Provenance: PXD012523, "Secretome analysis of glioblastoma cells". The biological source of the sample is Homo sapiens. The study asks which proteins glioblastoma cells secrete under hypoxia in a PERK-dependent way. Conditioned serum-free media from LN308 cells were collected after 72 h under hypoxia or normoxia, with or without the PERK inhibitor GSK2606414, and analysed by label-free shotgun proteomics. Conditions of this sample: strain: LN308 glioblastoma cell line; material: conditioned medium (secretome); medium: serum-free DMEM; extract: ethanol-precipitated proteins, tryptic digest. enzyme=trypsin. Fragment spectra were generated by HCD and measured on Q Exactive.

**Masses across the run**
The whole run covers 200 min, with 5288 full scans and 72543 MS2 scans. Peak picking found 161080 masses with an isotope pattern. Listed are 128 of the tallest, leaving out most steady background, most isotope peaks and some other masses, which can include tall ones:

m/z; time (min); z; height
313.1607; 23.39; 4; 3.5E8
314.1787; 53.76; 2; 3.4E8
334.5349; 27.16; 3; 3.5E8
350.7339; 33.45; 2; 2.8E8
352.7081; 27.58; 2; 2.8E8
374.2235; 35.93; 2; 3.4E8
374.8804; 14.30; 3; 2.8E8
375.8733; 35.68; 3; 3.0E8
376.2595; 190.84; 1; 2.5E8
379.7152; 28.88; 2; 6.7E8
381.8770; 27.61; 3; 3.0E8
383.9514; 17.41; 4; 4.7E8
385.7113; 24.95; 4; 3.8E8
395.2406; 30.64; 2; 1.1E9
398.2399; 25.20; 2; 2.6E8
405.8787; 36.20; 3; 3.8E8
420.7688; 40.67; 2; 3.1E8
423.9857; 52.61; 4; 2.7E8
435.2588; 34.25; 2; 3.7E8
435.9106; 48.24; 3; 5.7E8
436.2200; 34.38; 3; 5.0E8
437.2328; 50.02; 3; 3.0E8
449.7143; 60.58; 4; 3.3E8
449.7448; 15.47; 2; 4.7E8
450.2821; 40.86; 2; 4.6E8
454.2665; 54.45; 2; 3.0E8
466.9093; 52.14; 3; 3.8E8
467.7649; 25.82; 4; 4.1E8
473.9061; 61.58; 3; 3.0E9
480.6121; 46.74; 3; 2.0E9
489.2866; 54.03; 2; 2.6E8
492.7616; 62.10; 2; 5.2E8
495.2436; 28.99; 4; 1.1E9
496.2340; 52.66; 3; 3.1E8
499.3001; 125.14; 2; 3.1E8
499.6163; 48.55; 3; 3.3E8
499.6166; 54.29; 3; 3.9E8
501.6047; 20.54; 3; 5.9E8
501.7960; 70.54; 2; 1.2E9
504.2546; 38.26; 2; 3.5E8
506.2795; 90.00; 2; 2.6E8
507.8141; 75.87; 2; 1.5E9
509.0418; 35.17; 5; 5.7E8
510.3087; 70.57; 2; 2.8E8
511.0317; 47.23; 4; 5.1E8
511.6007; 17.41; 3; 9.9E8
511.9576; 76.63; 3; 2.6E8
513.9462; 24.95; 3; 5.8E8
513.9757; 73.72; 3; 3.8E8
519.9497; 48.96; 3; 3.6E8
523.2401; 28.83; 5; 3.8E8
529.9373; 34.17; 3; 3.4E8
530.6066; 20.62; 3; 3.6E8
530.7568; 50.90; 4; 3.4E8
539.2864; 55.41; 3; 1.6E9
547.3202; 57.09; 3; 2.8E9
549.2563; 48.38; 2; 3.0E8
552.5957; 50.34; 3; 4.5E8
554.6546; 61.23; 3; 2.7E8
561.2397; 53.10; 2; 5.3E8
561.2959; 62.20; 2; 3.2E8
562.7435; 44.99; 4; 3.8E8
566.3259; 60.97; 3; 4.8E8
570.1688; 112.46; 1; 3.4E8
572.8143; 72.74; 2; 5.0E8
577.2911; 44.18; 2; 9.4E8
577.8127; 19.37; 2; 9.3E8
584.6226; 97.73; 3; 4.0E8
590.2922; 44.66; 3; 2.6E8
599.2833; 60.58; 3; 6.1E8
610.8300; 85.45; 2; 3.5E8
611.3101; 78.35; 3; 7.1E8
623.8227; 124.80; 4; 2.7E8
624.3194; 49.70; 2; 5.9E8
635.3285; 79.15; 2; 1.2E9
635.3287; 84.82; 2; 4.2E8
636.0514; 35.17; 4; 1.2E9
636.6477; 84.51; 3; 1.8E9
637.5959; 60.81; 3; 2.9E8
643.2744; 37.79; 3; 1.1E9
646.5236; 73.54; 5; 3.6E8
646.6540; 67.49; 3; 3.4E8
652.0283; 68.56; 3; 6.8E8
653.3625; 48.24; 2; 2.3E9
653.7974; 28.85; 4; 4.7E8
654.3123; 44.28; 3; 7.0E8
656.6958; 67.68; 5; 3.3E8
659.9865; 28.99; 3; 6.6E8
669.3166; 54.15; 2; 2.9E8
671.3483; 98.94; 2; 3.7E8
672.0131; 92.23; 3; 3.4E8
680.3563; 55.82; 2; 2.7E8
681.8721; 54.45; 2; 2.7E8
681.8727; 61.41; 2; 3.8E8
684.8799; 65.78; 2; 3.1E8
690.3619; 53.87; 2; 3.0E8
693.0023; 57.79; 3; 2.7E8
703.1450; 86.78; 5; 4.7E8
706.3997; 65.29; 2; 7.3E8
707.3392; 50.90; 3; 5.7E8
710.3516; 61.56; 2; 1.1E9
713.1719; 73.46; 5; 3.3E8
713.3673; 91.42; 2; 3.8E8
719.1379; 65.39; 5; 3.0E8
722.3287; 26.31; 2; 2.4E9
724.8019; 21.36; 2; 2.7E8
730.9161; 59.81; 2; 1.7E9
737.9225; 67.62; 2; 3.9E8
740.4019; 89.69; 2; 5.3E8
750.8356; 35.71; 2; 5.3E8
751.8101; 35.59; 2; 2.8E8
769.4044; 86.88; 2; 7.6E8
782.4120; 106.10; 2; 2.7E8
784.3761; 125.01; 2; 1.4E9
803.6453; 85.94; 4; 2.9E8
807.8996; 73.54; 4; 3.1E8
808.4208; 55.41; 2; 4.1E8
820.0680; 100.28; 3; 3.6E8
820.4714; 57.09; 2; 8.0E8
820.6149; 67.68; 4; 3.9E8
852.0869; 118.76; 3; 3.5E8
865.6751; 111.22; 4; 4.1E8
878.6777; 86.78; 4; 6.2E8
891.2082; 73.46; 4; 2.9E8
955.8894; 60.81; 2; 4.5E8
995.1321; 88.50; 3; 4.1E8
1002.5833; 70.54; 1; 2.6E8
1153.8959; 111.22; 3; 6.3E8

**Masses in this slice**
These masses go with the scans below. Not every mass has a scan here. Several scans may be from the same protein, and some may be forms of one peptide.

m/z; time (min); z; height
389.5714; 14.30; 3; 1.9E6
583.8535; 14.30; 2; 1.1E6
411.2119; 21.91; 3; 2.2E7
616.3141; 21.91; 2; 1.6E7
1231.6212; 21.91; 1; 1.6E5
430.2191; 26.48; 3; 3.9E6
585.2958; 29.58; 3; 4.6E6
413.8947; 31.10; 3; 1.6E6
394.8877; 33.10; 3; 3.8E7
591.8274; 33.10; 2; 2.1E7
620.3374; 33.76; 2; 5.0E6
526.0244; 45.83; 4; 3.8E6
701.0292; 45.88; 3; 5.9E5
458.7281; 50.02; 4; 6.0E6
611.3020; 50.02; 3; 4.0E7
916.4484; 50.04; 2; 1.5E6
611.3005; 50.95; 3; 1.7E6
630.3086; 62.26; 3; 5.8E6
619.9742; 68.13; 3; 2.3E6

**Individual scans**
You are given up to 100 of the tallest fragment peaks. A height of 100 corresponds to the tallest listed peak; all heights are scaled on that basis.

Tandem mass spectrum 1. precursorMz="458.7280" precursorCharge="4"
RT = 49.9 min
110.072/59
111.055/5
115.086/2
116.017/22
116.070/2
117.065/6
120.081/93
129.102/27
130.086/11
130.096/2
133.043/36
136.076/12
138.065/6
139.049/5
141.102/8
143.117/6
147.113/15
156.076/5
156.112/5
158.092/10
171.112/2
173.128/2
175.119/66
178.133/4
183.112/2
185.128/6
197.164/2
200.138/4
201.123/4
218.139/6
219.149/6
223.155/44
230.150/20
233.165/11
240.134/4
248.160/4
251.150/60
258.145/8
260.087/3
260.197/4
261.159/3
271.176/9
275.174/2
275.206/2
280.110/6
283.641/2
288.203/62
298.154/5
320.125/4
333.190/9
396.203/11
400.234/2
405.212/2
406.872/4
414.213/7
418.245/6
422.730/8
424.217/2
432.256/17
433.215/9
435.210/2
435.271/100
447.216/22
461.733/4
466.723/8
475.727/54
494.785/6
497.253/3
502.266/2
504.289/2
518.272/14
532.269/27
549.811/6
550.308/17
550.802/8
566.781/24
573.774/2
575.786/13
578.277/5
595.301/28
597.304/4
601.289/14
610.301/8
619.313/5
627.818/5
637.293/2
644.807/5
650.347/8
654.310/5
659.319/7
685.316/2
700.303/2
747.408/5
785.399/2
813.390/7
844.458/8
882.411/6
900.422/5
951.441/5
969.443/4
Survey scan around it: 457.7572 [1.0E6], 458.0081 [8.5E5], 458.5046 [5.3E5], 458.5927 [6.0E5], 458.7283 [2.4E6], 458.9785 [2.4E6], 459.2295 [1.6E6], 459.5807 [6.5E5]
Fragment ions: [(110.07, "Imm-H"), (120.08, "Imm-F"), (133.04, "Imm-C(cam)"), (136.08, "Imm-Y"), (143.12, "GL-CO internal"), (158.09, "y1-NH3+"), (171.11, "GL internal"), (173.13, "LS-CO internal"), (175.12, "y1+"), (183.11, "LS-H2O internal"), (201.12, "LS internal"), (218.14, "y3++"), (223.16, "a2+"), (233.17, "FL-CO internal"), (240.13, "GLS-H2O internal"), (251.15, "b2+"), (258.15, "GLS internal"), (261.16, "FL internal"), (271.18, "y2-NH3+"), (288.20, "y2+"), (298.15, "y4++"), (396.20, "b3-H2O+"), (414.21, "b3+"), (418.25, "y3-NH3+"), (433.22, "y7-NH3++"), (435.27, "y3+"), (447.22, "b8++"), (466.72, "b9-H2O++"), (475.73, "b9++"), (497.25, "b4-H2O+"), (532.27, "b10++"), (566.78, "b11-H2O++"), (575.79, "b11++"), (578.28, "y4-NH3+"), (595.30, "y4+"), (610.30, "b12-H2O++"), (659.32, "b6+")]
Assignment: HLYTSGPHGLSSC[Carbamidomethyl]FLR - 0.99

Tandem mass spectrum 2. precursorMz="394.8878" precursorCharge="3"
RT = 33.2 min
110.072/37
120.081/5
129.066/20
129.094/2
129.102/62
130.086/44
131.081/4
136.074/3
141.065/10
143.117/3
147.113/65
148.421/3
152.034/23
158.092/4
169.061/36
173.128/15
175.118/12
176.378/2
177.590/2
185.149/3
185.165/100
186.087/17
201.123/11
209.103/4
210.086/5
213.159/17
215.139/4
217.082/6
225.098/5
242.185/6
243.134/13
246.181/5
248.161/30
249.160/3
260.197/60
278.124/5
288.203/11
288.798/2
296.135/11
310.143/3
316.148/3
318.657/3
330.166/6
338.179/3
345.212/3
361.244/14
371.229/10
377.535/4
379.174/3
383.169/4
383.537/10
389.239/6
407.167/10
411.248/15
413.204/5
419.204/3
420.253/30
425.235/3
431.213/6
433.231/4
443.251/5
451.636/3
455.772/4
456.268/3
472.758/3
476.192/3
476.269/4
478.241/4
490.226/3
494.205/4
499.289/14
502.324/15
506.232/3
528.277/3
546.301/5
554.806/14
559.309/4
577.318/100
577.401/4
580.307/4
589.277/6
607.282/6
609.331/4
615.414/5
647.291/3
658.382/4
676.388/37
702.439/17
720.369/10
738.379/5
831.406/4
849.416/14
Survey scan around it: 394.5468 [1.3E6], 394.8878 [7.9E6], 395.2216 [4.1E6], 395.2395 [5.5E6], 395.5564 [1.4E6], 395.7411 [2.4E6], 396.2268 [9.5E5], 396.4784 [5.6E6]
Fragment ions: [(110.07, "Imm-H"), (129.10, "y1-H2O+"), (130.09, "y1-NH3+"), (147.11, "y1+"), (158.09, "a2+"), (169.06, "b2-NH3+"), (186.09, "b2+"), (242.19, "y2-H2O+"), (260.20, "y2+"), (278.12, "SAH-H2O internal"), (296.14, "SAH internal"), (338.18, "HSL internal"), (371.23, "y3-H2O+"), (383.17, "SAHS internal"), (389.24, "y3+"), (411.25, "y7-H2O++"), (420.25, "y7++"), (443.25, "SLLE internal"), (455.77, "y8++"), (499.29, "y9++"), (502.32, "y4+"), (554.81, "y10-NH3++"), (615.41, "y5+"), (702.44, "y6+")]
Assignment: GQSAHSLLEIK - 0.99

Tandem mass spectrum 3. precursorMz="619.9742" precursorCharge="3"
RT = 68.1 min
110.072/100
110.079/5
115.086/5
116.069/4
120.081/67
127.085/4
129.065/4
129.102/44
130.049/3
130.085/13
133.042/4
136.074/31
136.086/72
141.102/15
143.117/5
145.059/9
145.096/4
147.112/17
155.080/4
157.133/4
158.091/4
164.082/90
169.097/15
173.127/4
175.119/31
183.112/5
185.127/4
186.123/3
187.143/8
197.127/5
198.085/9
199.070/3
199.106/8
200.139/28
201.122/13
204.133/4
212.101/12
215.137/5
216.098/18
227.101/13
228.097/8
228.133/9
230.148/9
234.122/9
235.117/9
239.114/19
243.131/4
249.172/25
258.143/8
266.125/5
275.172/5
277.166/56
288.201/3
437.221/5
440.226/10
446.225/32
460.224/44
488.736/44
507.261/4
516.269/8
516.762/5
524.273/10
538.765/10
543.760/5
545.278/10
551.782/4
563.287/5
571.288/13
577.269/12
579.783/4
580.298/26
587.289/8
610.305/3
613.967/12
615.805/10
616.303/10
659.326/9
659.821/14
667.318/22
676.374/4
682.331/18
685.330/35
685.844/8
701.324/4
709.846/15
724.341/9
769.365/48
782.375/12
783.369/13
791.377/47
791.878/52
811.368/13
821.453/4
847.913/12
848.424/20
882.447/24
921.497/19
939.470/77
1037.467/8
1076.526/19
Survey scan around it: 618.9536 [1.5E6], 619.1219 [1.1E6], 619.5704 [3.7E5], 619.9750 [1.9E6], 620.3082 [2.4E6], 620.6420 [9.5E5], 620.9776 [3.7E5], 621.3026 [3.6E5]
Against scan 1, the neutral mass is about 26.02 Da heavier. Shared peaks include scan 1's y1+ and y2+. Moved by the same mass, divided by the ion's charge: that scan's b2+ to 277.17, b3+ to 440.23, b6+ to 685.33, b8++ to 460.22, b9++ to 488.74.
Fragment ions: [(110.07, "Imm-H"), (120.08, "Imm-F"), (127.09, "GP-CO internal"), (133.04, "Imm-C(cam)"), (136.07, "Imm-Y"), (136.09, "a1+"), (145.06, "SG internal"), (155.08, "GP internal"), (158.09, "y1-NH3+"), (164.08, "b1+"), (173.13, "LS-CO internal"), (175.12, "y1+"), (183.11, "LS-H2O internal"), (201.12, "LS internal"), (235.12, "PH internal"), (249.17, "a2+"), (258.14, "GLS internal"), (277.17, "b2+"), (288.20, "y2+"), (440.23, "b3+"), (460.22, "b8++"), (488.74, "b9++"), (538.77, "y9++"), (545.28, "b10++"), (579.78, "b11-H2O++"), (587.29, "y10++"), (610.31, "b5-H2O+"), (613.97, "precursor-H2O+++"), (615.81, "y11++"), (616.30, "y11++ iso1"), (659.33, "y12++"), (667.32, "b6-H2O+"), (682.33, "y5+"), (685.33, "b6+"), (701.32, "y13-NH3++"), (709.85, "y13++"), (769.37, "y6+"), (782.38, "b7+"), (791.38, "y14++"), (791.88, "y14++ iso1"), (847.91, "y15++"), (882.45, "y7+"), (939.47, "y8+"), (1076.53, "y9+")]
Assignment: [Delta:H(2)C(2)]-HLYTSGPHGLSSC[Carbamidomethyl]FLR - 0.80; else another sequence or form - 0.20

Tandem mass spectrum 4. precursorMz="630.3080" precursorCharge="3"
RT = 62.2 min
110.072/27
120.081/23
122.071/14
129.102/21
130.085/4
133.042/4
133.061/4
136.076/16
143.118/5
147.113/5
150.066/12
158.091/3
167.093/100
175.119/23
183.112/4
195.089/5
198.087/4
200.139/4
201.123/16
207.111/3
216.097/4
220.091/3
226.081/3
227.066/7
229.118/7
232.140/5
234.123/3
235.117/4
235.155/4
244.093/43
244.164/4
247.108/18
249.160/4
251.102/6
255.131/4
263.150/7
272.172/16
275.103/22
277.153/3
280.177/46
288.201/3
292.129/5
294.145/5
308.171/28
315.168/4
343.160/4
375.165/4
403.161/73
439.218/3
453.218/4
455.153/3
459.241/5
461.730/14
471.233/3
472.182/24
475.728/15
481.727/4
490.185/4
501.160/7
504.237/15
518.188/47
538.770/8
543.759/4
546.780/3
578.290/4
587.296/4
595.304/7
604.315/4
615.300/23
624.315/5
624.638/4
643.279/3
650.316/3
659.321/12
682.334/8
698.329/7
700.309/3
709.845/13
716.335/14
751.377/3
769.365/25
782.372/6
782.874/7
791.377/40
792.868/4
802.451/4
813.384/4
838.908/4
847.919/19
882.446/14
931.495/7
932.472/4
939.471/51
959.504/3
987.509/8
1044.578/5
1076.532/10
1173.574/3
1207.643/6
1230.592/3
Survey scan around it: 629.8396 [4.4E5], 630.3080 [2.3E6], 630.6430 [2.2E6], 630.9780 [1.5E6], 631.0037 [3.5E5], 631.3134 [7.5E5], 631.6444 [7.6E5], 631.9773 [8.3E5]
Relative to scan 1, the neutral mass is about 57.02 Da heavier. Shared peaks include that scan's y1+, y2+ and y4+. Moved by the same mass, divided by the ion's charge: scan 1's b2+ to 308.17, b3+ to 471.23, b6+ to 716.34, b8++ to 475.73, b9++ to 504.24.
Fragment ions: [(110.07, "Imm-H"), (120.08, "Imm-F"), (133.04, "Imm-C(cam)"), (136.08, "Imm-Y"), (158.09, "y1-NH3+"), (167.09, "a1+"), (175.12, "y1+"), (183.11, "LS-H2O internal"), (195.09, "HG internal"), (201.12, "LS internal"), (235.12, "PH internal"), (249.16, "LY-CO internal"), (277.15, "LY internal"), (280.18, "a2+"), (288.20, "y2+"), (308.17, "b2+"), (343.16, "TSGP internal"), (461.73, "y8-NH3++"), (471.23, "b3+"), (475.73, "b8++"), (504.24, "b9++"), (538.77, "y9++"), (578.29, "y10-H2O++"), (587.30, "y10++"), (595.30, "y4+"), (624.64, "precursor-NH3+++"), (650.32, "y12-H2O++"), (659.32, "b5+"), (682.33, "y5+"), (698.33, "b6-H2O+"), (709.85, "y13++"), (716.34, "b6+"), (769.37, "y6+"), (782.37, "y14-H2O++"), (782.87, "y14-H2O++ iso1"), (791.38, "y14++"), (813.38, "b7+"), (838.91, "y15-H2O++"), (847.92, "y15++"), (882.45, "y7+"), (939.47, "y8+"), (1076.53, "y9+"), (1173.57, "y10+"), (1230.59, "y11+")]
Assignment: H[Carbamidomethyl]LYTSGPHGLSSC[Carbamidomethyl]FLR - 0.75; else [Carbamidomethyl]-HLYTSGPHGLSSC[Carbamidomethyl]FLR - 0.15

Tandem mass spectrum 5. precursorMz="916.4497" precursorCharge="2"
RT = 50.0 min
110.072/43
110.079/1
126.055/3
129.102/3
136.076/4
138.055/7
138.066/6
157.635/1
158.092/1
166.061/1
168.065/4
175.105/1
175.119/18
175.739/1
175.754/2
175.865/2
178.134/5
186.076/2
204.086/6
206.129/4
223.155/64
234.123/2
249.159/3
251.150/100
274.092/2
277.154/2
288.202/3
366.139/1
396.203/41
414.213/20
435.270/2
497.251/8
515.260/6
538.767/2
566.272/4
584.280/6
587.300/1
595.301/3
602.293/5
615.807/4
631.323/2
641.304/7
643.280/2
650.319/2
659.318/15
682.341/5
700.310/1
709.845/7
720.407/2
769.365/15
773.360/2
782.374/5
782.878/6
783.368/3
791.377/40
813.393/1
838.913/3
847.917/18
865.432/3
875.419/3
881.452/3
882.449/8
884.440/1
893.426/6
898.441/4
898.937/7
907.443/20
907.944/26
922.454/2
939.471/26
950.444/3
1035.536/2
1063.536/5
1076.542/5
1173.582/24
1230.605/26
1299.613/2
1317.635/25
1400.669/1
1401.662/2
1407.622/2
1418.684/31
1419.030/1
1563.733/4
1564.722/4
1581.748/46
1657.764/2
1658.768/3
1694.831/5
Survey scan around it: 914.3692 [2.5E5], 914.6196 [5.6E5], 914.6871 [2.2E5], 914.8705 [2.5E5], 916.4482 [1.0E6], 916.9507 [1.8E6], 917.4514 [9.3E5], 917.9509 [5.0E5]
Same neutral mass as scan 1, at another charge and at about the same time. The peaks in common include scan 1's b2+, b3+, b6+, y1+, y2+, y3+ and y4+.
Fragment ions: [(110.07, "Imm-H"), (136.08, "Imm-Y"), (158.09, "y1-NH3+"), (175.12, "y1+"), (223.16, "a2+"), (249.16, "LY-CO internal"), (251.15, "b2+"), (277.15, "LY internal"), (288.20, "y2+"), (396.20, "b3-H2O+"), (414.21, "b3+"), (435.27, "y3+"), (497.25, "b4-H2O+"), (515.26, "b4+"), (538.77, "y9++"), (584.28, "b5-H2O+"), (587.30, "y10++"), (595.30, "y4+"), (602.29, "b5+"), (615.81, "y11++"), (631.32, "a6+"), (641.30, "b6-H2O+"), (650.32, "y12-H2O++"), (659.32, "b6+"), (709.85, "y13++"), (769.37, "y6+"), (782.37, "y14-H2O++"), (782.88, "y14-H2O++ iso1"), (791.38, "y14++"), (838.91, "y15-H2O++"), (847.92, "y15++"), (865.43, "a8+"), (875.42, "b8-H2O+"), (882.45, "y7+"), (893.43, "b8+"), (907.44, "precursor-H2O++"), (907.94, "precursor-NH3++"), (922.45, "a9+"), (939.47, "y8+"), (950.44, "b9+"), (1035.54, "a10+"), (1063.54, "b10+"), (1173.58, "y10+"), (1230.61, "y11+"), (1317.64, "y12+"), (1400.67, "y13-H2O+"), (1401.66, "y13-NH3+"), (1418.68, "y13+"), (1563.73, "y14-H2O+"), (1564.72, "y14-NH3+"), (1581.75, "y14+"), (1657.76, "b15+"), (1658.77, "b15+ iso1"), (1694.83, "y15+")]
Assignment: HLYTSGPHGLSSC[Carbamidomethyl]FLR - 0.99

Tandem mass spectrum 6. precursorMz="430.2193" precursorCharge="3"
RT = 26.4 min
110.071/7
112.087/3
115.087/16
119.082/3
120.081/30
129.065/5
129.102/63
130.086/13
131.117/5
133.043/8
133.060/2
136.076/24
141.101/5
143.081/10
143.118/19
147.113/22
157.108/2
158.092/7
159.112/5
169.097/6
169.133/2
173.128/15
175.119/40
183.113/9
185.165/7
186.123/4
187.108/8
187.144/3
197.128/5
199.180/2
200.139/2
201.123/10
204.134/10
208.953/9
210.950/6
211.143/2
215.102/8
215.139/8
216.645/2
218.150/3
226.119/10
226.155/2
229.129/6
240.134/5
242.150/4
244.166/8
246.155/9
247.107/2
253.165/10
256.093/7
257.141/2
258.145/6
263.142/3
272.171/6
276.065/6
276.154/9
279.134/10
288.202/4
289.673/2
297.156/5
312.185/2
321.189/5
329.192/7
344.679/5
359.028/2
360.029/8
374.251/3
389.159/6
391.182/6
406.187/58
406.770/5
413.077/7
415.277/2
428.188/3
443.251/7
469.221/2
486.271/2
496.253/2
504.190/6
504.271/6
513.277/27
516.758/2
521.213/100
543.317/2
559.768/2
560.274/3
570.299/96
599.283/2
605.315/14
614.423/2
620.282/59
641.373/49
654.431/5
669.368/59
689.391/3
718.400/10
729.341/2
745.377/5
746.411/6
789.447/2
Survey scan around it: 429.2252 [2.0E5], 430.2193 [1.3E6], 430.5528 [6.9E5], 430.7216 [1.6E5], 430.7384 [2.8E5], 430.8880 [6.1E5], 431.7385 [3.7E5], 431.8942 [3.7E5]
Fragment ions: [(112.09, "Imm-R-NH3"), (133.04, "Imm-C(cam)"), (143.12, "a1+"), (157.11, "y1-H2O+"), (158.09, "y1-NH3+"), (175.12, "y1+"), (187.11, "VD-CO internal"), (215.10, "VD internal"), (229.13, "y2-NH3+"), (246.16, "y2+"), (257.14, "b4++"), (276.07, "DC[Carbamidomethyl] internal"), (389.16, "y3-NH3+"), (406.19, "y3+"), (496.25, "b4-NH3+"), (504.19, "y4-NH3+"), (513.28, "b4+"), (521.21, "y4+"), (559.77, "y10++"), (560.27, "y10++ iso1"), (570.30, "b5+"), (620.28, "y5+"), (641.37, "a6+"), (669.37, "b6+")]
Assignment: [Carbamidomethyl]-IRADGVVDC[Carbamidomethyl]AR - 0.70; else IRAD[Carbamidomethyl]GVVDC[Carbamidomethyl]AR - 0.10; else another sequence or form - 0.20

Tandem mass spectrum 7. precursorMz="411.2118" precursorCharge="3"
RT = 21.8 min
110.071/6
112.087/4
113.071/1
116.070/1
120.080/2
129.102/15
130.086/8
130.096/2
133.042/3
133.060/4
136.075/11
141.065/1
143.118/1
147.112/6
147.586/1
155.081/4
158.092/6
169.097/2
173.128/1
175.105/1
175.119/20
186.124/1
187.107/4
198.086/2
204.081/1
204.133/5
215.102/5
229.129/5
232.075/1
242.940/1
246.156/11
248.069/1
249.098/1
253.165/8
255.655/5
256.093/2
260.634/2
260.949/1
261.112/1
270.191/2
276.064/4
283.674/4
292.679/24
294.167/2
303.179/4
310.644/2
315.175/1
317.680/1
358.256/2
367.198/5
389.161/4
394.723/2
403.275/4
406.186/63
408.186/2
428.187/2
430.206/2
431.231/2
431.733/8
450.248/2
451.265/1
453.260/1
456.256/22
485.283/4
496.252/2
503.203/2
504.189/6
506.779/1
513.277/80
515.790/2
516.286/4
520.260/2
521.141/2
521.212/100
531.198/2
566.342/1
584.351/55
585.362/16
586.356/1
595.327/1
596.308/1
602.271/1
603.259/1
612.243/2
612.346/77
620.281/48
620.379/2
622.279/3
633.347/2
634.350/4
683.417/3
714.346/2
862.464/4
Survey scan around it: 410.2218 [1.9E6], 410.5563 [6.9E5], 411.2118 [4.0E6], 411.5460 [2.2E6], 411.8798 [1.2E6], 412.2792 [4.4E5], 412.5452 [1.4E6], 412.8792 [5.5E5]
Fragment ions: [(112.09, "Imm-R-NH3"), (133.04, "Imm-C(cam)"), (158.09, "y1-NH3+"), (175.12, "y1+"), (187.11, "VD-CO internal"), (204.08, "C[Carbamidomethyl]A-CO internal"), (215.10, "VD internal"), (229.13, "y2-NH3+"), (232.08, "C[Carbamidomethyl]A internal"), (246.16, "y2+"), (248.07, "DC[Carbamidomethyl]-CO internal"), (253.17, "b2-NH3+"), (261.11, "y4++"), (270.19, "b2+"), (276.06, "DC[Carbamidomethyl] internal"), (310.64, "y5++"), (389.16, "y3-NH3+"), (406.19, "y3+"), (456.26, "b4+"), (485.28, "a5+"), (496.25, "b5-NH3+"), (503.20, "y4-H2O+"), (504.19, "y4-NH3+"), (513.28, "b5+"), (521.21, "y4+"), (584.35, "a6+"), (602.27, "y5-H2O+"), (603.26, "y5-NH3+"), (612.35, "b6+"), (620.28, "y5+")]
Assignment: IRADGVVDC[Carbamidomethyl]AR - 0.99

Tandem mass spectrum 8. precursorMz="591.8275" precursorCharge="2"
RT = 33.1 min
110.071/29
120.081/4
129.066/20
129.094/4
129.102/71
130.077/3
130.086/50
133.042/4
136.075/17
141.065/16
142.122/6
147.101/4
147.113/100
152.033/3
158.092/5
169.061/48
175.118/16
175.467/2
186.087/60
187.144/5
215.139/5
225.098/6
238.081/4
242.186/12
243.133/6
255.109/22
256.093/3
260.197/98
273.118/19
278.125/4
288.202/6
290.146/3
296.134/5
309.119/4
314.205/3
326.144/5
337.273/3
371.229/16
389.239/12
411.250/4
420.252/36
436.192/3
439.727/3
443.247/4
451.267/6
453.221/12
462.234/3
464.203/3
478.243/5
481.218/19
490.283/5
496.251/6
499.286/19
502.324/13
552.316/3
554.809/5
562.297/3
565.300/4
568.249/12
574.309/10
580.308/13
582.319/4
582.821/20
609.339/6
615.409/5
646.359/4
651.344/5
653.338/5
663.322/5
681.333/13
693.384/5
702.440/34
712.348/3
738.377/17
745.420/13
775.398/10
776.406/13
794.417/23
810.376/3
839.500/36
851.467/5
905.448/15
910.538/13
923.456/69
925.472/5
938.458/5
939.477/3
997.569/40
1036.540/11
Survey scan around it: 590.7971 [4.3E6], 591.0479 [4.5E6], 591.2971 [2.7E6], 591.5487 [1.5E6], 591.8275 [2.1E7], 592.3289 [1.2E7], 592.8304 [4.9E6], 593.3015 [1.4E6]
Same neutral mass as scan 2, at another charge and at about the same time. Recurring here: that scan's y1+, y2+, y3+, y4+, y5+, y6+, y7++ and y9++.
Fragment ions: [(110.07, "Imm-H"), (129.10, "y1-H2O+"), (130.09, "y1-NH3+"), (147.11, "y1+"), (158.09, "a2+"), (169.06, "b2-NH3+"), (186.09, "b2+"), (215.14, "LE-CO internal"), (225.10, "HS internal"), (242.19, "y2-H2O+"), (243.13, "LE internal"), (255.11, "b3-H2O+"), (256.09, "b3-NH3+"), (260.20, "y2+"), (273.12, "b3+"), (278.13, "SAH-H2O internal"), (296.13, "SAH internal"), (314.21, "SLL internal"), (326.14, "b4-H2O+"), (371.23, "y3-H2O+"), (389.24, "y3+"), (411.25, "y7-H2O++"), (420.25, "y7++"), (443.25, "SLLE internal"), (451.27, "HSLL internal"), (453.22, "a5+"), (462.23, "b9++"), (481.22, "b5+"), (490.28, "y9-H2O++"), (499.29, "y9++"), (502.32, "y4+"), (554.81, "y10-NH3++"), (568.25, "b6+"), (582.82, "precursor-H2O++"), (615.41, "y5+"), (653.34, "a7+"), (663.32, "b7-H2O+"), (681.33, "b7+"), (702.44, "y6+"), (776.41, "b8-H2O+"), (794.42, "b8+"), (839.50, "y7+"), (905.45, "b9-H2O+"), (910.54, "y8+"), (923.46, "b9+"), (997.57, "y9+"), (1036.54, "b10+")]
Assignment: GQSAHSLLEIK - 0.99

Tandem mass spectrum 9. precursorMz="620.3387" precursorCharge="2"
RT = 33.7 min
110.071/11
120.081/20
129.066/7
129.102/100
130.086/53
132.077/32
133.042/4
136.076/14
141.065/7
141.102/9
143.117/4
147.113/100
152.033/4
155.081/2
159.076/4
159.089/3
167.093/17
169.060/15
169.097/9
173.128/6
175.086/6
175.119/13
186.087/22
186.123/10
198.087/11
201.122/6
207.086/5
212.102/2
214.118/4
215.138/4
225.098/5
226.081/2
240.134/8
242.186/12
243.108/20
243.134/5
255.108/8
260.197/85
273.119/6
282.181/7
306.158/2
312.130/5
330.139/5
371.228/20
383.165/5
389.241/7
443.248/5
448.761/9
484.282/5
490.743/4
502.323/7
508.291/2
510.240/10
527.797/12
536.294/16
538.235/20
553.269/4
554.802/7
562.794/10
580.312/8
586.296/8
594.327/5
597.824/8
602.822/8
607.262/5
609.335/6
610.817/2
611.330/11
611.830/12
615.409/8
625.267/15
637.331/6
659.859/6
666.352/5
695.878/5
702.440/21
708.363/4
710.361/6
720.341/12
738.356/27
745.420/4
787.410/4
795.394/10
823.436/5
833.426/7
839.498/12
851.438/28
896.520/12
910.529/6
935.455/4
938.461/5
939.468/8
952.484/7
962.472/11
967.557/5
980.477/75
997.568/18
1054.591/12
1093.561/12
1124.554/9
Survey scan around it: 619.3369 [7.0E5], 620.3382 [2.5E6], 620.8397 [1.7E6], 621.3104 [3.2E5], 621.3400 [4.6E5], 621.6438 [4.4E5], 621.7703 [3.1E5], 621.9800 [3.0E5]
Fragment ions: -
Assignment: unknown

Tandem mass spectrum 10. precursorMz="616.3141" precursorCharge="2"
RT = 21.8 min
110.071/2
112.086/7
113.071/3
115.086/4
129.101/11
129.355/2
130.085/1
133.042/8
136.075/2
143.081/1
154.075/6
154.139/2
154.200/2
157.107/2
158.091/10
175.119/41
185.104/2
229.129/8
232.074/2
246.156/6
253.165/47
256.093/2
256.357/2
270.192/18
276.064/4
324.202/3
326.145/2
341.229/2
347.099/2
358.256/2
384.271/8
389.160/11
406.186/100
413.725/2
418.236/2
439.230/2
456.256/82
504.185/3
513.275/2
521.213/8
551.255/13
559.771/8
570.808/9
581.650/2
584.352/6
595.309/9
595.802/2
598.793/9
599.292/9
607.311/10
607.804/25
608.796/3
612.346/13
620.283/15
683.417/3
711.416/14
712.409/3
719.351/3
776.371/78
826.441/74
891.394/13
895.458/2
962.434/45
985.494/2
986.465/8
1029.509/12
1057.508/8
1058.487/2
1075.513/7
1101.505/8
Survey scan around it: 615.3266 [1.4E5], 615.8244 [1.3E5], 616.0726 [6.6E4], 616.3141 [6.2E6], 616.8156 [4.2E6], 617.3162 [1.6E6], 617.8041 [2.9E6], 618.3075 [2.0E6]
The same neutral mass as scan 7, at another charge and at about the same time. Recurring here: that scan's b4+, b5+, b6+, y1+, y2+, y3+, y4+ and y5+.
Fragment ions: [(112.09, "Imm-R-NH3"), (133.04, "Imm-C(cam)"), (157.11, "y1-H2O+"), (158.09, "y1-NH3+"), (175.12, "y1+"), (229.13, "y2-NH3+"), (232.07, "C[Carbamidomethyl]A internal"), (246.16, "y2+"), (253.17, "b2-NH3+"), (270.19, "b2+"), (276.06, "DC[Carbamidomethyl] internal"), (324.20, "b3-NH3+"), (341.23, "b3+"), (347.10, "DC[Carbamidomethyl]A internal"), (389.16, "y3-NH3+"), (406.19, "y3+"), (413.73, "b8++"), (439.23, "b4-NH3+"), (456.26, "b4+"), (504.19, "y4-NH3+"), (513.28, "b5+"), (521.21, "y4+"), (551.26, "y10-NH3++"), (559.77, "y10++"), (584.35, "a6+"), (607.31, "precursor-H2O++"), (607.80, "precursor-NH3++"), (612.35, "b6+"), (620.28, "y5+"), (683.42, "a7+"), (711.42, "b7+"), (719.35, "y6+"), (776.37, "y7+"), (826.44, "b8+"), (891.39, "y8+"), (962.43, "y9+"), (986.47, "b9+"), (1029.51, "a10+"), (1057.51, "b10+"), (1101.51, "y10-NH3+")]
Assignment: IRADGVVDC[Carbamidomethyl]AR - 0.99

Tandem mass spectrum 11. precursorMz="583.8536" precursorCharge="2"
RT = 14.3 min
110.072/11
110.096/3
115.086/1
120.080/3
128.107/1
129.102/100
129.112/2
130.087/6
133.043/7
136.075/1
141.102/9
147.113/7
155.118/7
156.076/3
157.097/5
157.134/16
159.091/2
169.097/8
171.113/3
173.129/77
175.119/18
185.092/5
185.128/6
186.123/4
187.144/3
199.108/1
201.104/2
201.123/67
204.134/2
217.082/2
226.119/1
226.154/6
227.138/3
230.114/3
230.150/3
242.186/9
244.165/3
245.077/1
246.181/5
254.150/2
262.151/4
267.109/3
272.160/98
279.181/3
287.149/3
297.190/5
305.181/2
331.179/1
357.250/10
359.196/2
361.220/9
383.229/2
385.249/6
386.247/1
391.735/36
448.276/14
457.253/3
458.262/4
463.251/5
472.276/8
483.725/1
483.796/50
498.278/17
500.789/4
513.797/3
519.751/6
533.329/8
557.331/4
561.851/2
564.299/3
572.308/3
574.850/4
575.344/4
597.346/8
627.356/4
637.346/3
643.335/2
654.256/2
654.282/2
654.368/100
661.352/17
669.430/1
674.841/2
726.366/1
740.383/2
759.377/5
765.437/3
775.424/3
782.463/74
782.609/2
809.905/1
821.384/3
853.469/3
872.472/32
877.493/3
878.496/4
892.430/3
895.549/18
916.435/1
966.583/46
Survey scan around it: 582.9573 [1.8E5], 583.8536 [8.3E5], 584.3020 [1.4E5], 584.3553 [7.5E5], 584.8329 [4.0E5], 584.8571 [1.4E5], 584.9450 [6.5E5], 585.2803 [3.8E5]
Fragment ions: [(110.07, "Imm-H"), (129.10, "GV-CO internal"), (129.11, "Imm-R"), (157.10, "GV internal"), (157.13, "AI-CO internal"), (171.11, "VA internal"), (173.13, "a2+"), (175.12, "y1+"), (185.13, "AI internal"), (186.12, "KG internal"), (201.12, "b2+"), (242.19, "IK internal"), (244.17, "a3+"), (254.15, "b3-H2O+"), (272.16, "b3+"), (357.25, "a4+"), (361.22, "y3+"), (385.25, "b4+"), (391.74, "y7++"), (448.28, "y8++"), (483.80, "y9++"), (498.28, "y4+"), (533.33, "y10++"), (574.85, "precursor-H2O++"), (575.34, "precursor-NH3++"), (597.35, "y5+"), (637.35, "y6-NH3+"), (654.37, "y6+"), (669.43, "b7+"), (765.44, "y7-NH3+"), (782.46, "y7+"), (895.55, "y8+"), (966.58, "y9+")]
Assignment: TVAIKGVHSVR - 0.99

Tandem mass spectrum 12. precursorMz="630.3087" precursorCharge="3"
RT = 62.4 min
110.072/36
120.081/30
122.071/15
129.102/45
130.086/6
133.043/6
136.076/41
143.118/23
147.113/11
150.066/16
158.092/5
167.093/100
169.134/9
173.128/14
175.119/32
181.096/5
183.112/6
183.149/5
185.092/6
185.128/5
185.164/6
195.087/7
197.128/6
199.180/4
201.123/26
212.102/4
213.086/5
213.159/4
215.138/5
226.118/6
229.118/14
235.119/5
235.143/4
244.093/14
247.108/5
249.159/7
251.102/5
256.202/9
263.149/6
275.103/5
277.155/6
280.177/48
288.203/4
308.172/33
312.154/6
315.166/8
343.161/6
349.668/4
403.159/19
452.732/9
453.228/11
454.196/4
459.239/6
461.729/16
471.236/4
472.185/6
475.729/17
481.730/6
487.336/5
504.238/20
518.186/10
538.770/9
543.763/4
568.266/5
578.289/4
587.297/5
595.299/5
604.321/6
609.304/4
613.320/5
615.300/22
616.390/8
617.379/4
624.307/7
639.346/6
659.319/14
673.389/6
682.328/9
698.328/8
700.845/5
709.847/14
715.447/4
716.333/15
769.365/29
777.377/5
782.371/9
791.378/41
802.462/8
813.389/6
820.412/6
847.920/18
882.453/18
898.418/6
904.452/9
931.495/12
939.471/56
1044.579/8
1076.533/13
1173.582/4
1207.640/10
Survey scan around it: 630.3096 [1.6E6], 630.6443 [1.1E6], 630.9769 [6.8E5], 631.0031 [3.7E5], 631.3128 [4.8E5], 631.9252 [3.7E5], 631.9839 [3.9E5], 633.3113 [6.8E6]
Compared with scan 5, this peptide measures about 57.02 Da heavier. The peaks in common include scan 5's y7+, y8+, y9++, y10+, y10++, y13++, y14++ and y15++. Moved by the same mass: scan 5's b2+ to 308.17, b3+ to 471.24, b5+ to 659.32, b6+ to 716.33.
Fragment ions: [(110.07, "Imm-H"), (120.08, "Imm-F"), (133.04, "Imm-C(cam)"), (136.08, "Imm-Y"), (158.09, "y1-NH3+"), (167.09, "a1+"), (173.13, "LS-CO internal"), (175.12, "y1+"), (183.11, "LS-H2O internal"), (195.09, "HG internal"), (201.12, "LS internal"), (235.12, "PH internal"), (249.16, "LY-CO internal"), (277.16, "LY internal"), (280.18, "a2+"), (288.20, "y2+"), (308.17, "b2+"), (343.16, "TSGP internal"), (349.67, "b6-H2O++"), (453.23, "b3-H2O+"), (461.73, "y8-NH3++"), (471.24, "b3+"), (475.73, "b8++"), (504.24, "b9++"), (538.77, "y9++"), (578.29, "y10-H2O++"), (587.30, "y10++"), (595.30, "y4+"), (624.31, "precursor-H2O+++"), (659.32, "b5+"), (682.33, "y5+"), (698.33, "b6-H2O+"), (700.85, "y13-H2O++"), (709.85, "y13++"), (716.33, "b6+"), (769.37, "y6+"), (782.37, "y14-H2O++"), (791.38, "y14++"), (813.39, "b7+"), (847.92, "y15++"), (882.45, "y7+"), (939.47, "y8+"), (1076.53, "y9+"), (1173.58, "y10+")]
Assignment: H[Carbamidomethyl]LYTSGPHGLSSC[Carbamidomethyl]FLR - 0.60; else [Carbamidomethyl]-HLYTSGPHGLSSC[Carbamidomethyl]FLR - 0.30

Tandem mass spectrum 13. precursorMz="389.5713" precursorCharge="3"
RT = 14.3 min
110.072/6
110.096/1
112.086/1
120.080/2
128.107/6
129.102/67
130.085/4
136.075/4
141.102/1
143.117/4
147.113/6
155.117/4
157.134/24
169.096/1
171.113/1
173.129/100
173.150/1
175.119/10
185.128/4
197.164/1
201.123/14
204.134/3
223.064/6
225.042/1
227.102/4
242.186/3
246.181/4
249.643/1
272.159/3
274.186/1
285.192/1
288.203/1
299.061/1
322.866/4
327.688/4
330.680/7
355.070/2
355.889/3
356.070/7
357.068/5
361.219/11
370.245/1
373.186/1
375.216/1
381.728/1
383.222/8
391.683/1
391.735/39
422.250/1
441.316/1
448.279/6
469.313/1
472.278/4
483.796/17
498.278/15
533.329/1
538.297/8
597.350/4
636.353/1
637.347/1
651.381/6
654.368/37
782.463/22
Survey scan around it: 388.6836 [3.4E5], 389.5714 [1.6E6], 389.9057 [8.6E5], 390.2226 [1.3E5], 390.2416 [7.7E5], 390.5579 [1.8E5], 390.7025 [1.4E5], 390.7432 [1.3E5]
Same neutral mass as scan 11, at another charge and at about the same time. The peaks in common include that scan's y4+, y5+, y6+, y7+, y7++, y8++, y9++ and y10++.
Fragment ions: [(110.07, "Imm-H"), (112.09, "Imm-R-NH3"), (143.12, "VA-CO internal"), (157.13, "AI-CO internal"), (171.11, "VA internal"), (173.13, "a2+"), (175.12, "y1+"), (185.13, "AI internal"), (201.12, "b2+"), (242.19, "IK internal"), (249.64, "y4++"), (272.16, "b3+"), (274.19, "y2+"), (285.19, "KGV internal"), (322.87, "y9+++"), (327.69, "y6++"), (355.89, "y10+++"), (361.22, "y3+"), (370.25, "AIKG internal"), (383.22, "y7-NH3++"), (391.74, "y7++"), (422.25, "KGVH internal"), (448.28, "y8++"), (483.80, "y9++"), (498.28, "y4+"), (533.33, "y10++"), (597.35, "y5+"), (636.35, "y6-H2O+"), (637.35, "y6-NH3+"), (654.37, "y6+"), (782.46, "y7+")]
Assignment: TVAIKGVHSVR - 0.99

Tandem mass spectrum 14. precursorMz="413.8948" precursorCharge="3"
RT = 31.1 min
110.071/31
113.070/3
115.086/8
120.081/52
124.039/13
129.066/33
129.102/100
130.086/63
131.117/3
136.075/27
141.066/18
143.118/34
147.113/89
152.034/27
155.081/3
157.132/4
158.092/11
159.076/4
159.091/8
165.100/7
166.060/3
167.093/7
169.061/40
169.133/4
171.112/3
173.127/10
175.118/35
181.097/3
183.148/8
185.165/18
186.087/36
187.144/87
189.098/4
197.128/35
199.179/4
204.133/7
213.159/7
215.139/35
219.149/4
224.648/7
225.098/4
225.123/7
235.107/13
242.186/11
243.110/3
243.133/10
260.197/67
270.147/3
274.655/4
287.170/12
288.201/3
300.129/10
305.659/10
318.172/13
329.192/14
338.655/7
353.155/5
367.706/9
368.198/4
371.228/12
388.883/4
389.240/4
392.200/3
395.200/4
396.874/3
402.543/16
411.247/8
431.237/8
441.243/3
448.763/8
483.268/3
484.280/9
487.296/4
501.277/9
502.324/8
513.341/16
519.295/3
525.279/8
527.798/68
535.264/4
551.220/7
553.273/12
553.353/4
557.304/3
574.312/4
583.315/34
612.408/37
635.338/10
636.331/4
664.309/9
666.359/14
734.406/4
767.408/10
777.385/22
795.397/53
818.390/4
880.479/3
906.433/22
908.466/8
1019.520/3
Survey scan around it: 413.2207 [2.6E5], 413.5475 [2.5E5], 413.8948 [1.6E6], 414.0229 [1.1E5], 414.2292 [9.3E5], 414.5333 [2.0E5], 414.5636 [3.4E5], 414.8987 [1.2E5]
Compared with scan 2, the neutral mass is about 57.02 Da heavier. Recurring here: scan 2's b2+, y1+, y2+, y3+ and y4+. Shifted by that mass, divided by the ion's charge: that scan's y7++ to 448.76, y8++ to 484.28, y9++ to 527.80.
Fragment ions: [(110.07, "Imm-H"), (129.10, "y1-H2O+"), (130.09, "y1-NH3+"), (147.11, "y1+"), (158.09, "a2+"), (169.06, "b2-NH3+"), (186.09, "b2+"), (242.19, "y2-H2O+"), (260.20, "y2+"), (353.16, "SAH[Carbamidomethyl] internal"), (371.23, "y3-H2O+"), (389.24, "y3+"), (448.76, "y7++"), (484.28, "y8++"), (502.32, "y4+"), (527.80, "y9++"), (583.32, "y10-NH3++")]
Assignment: GQSAH[Carbamidomethyl]SLLEIK - 0.70; else another sequence or form - 0.30

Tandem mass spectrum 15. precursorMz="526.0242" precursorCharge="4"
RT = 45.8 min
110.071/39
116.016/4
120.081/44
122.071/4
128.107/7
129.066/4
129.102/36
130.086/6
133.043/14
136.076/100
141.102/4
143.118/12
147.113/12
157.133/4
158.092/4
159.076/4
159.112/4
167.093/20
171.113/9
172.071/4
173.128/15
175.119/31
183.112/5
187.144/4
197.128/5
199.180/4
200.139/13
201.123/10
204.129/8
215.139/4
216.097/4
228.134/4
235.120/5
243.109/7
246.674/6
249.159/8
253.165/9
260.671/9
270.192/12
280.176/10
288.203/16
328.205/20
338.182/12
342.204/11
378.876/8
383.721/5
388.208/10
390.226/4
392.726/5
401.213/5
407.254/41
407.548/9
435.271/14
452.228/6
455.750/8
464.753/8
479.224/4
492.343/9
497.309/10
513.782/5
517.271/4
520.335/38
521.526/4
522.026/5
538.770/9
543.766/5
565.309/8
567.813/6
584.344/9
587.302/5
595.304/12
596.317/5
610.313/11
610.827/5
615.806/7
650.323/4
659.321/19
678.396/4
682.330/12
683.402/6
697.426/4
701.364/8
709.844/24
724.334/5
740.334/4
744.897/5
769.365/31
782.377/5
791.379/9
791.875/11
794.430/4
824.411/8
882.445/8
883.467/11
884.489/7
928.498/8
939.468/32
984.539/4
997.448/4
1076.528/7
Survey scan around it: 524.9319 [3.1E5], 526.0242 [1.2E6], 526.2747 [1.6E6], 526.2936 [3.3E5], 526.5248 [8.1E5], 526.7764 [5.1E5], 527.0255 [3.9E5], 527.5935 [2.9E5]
Against scan 5, this peptide measures about 269.18 Da heavier. Recurring here: that scan's y4+, y6+, y7+, y8+, y9++, y11++, y13++ and y14++. Moved by the same mass: scan 5's b2+ to 520.34 (b4+ here), b3+ to 683.40 (b5+ here), b6+ to 928.50 (b8+ here).
Fragment ions: [(110.07, "Imm-H"), (120.08, "Imm-F"), (133.04, "Imm-C(cam)"), (136.08, "Imm-Y"), (143.12, "GL-CO internal"), (158.09, "y1-NH3+"), (171.11, "GL internal"), (173.13, "LS-CO internal"), (175.12, "y1+"), (183.11, "LS-H2O internal"), (201.12, "LS internal"), (204.13, "b3++"), (235.12, "PH internal"), (253.17, "b2-NH3+"), (260.67, "b4++"), (270.19, "b2+"), (288.20, "y2+"), (342.20, "b5++"), (383.72, "b6-H2O++"), (388.21, "b10+++"), (390.23, "b3-NH3+"), (392.73, "b6++"), (407.25, "b3+"), (435.27, "y3+"), (455.75, "b8-H2O++"), (464.75, "b8++"), (492.34, "a4+"), (520.34, "b4+"), (521.53, "precursor-H2O++++"), (538.77, "y9++"), (595.30, "y4+"), (610.31, "b11++"), (615.81, "y11++"), (659.32, "y12++"), (682.33, "y5+"), (683.40, "b5+"), (709.84, "y13++"), (769.37, "y6+"), (782.38, "y14-H2O++"), (791.38, "y14++"), (791.88, "y14++ iso1"), (882.45, "y7+"), (928.50, "b8+"), (939.47, "y8+"), (1076.53, "y9+")]
Assignment: LRHLYTSGPHGLSSC[Carbamidomethyl]FLR - 0.99

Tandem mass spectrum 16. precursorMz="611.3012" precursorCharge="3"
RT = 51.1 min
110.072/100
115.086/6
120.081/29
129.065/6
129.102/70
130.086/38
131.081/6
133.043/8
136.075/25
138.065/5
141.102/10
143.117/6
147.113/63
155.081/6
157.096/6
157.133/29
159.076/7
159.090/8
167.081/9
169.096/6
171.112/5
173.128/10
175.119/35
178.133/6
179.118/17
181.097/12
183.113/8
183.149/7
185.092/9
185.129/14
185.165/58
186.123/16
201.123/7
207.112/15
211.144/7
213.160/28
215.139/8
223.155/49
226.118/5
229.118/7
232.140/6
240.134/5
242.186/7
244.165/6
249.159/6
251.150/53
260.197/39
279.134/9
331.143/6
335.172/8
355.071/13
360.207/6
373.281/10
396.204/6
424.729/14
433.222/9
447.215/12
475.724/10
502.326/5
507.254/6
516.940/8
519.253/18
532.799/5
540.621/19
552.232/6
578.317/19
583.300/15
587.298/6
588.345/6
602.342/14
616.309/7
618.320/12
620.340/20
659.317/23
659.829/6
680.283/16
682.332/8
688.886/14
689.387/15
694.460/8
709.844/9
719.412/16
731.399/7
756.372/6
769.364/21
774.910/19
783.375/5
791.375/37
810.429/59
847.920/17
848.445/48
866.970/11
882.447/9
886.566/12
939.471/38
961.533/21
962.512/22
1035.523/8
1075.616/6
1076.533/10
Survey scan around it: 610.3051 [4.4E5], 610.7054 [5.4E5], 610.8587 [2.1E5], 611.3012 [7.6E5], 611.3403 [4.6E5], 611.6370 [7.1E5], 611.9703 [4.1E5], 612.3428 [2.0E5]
Same neutral mass as scan 1, in a different charge state. Recurring here: that scan's b2+, b6+, b8++, b9++ and y1+.
Fragment ions: [(110.07, "Imm-H"), (120.08, "Imm-F"), (133.04, "Imm-C(cam)"), (136.08, "Imm-Y"), (175.12, "y1+"), (223.16, "a2+"), (251.15, "b2+"), (396.20, "b3-H2O+"), (433.22, "y7-NH3++"), (447.22, "b8++"), (475.72, "b9++"), (587.30, "y10++"), (659.32, "b6+"), (682.33, "y5+"), (709.84, "y13++"), (756.37, "b7+"), (769.36, "y6+"), (791.38, "y14++"), (847.92, "y15++"), (882.45, "y7+"), (939.47, "y8+"), (1076.53, "y9+")]
Assignment: HLYTSGPHGLSSC[Carbamidomethyl]FLR - 0.99

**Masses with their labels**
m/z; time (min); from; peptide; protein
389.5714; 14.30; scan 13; TVAIKGVHSVR; FGF19
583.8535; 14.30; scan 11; TVAIKGVHSVR; FGF19
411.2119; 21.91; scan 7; IRADGVVDC[Carbamidomethyl]AR; FGF19
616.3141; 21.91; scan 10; IRADGVVDC[Carbamidomethyl]AR; FGF19
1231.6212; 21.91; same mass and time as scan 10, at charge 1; IRADGVVDC[Carbamidomethyl]AR; FGF19
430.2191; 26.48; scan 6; [Carbamidomethyl]-IRADGVVDC[Carbamidomethyl]AR (uncertain); FGF19, if the peptide is right
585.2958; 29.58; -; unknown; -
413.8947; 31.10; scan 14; GQSAH[Carbamidomethyl]SLLEIK (uncertain); FGF19, if the peptide is right
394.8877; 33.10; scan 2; GQSAHSLLEIK; FGF19
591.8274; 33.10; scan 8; GQSAHSLLEIK; FGF19
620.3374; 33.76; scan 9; unknown; -
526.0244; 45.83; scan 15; LRHLYTSGPHGLSSC[Carbamidomethyl]FLR; FGF19
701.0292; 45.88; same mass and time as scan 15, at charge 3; LRHLYTSGPHGLSSC[Carbamidomethyl]FLR; FGF19
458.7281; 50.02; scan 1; HLYTSGPHGLSSC[Carbamidomethyl]FLR; FGF19
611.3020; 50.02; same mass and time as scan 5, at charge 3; HLYTSGPHGLSSC[Carbamidomethyl]FLR; FGF19
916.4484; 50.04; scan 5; HLYTSGPHGLSSC[Carbamidomethyl]FLR; FGF19
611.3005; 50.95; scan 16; HLYTSGPHGLSSC[Carbamidomethyl]FLR; FGF19
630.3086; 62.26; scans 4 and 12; H[Carbamidomethyl]LYTSGPHGLSSC[Carbamidomethyl]FLR (site uncertain); FGF19
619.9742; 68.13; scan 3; [Delta:H(2)C(2)]-HLYTSGPHGLSSC[Carbamidomethyl]FLR (uncertain); FGF19, if the peptide is right

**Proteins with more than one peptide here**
- Scans 1, 2, 4, 5, 7, 8, 10, 11, 12, 13, 15 and 16: 5 peptides of Fibroblast growth factor 19 (FGF19, O95750). These scans cover residues 44-83 and 89-99 of its 216 residues. Scans 3, 6 and 14 may belong here too.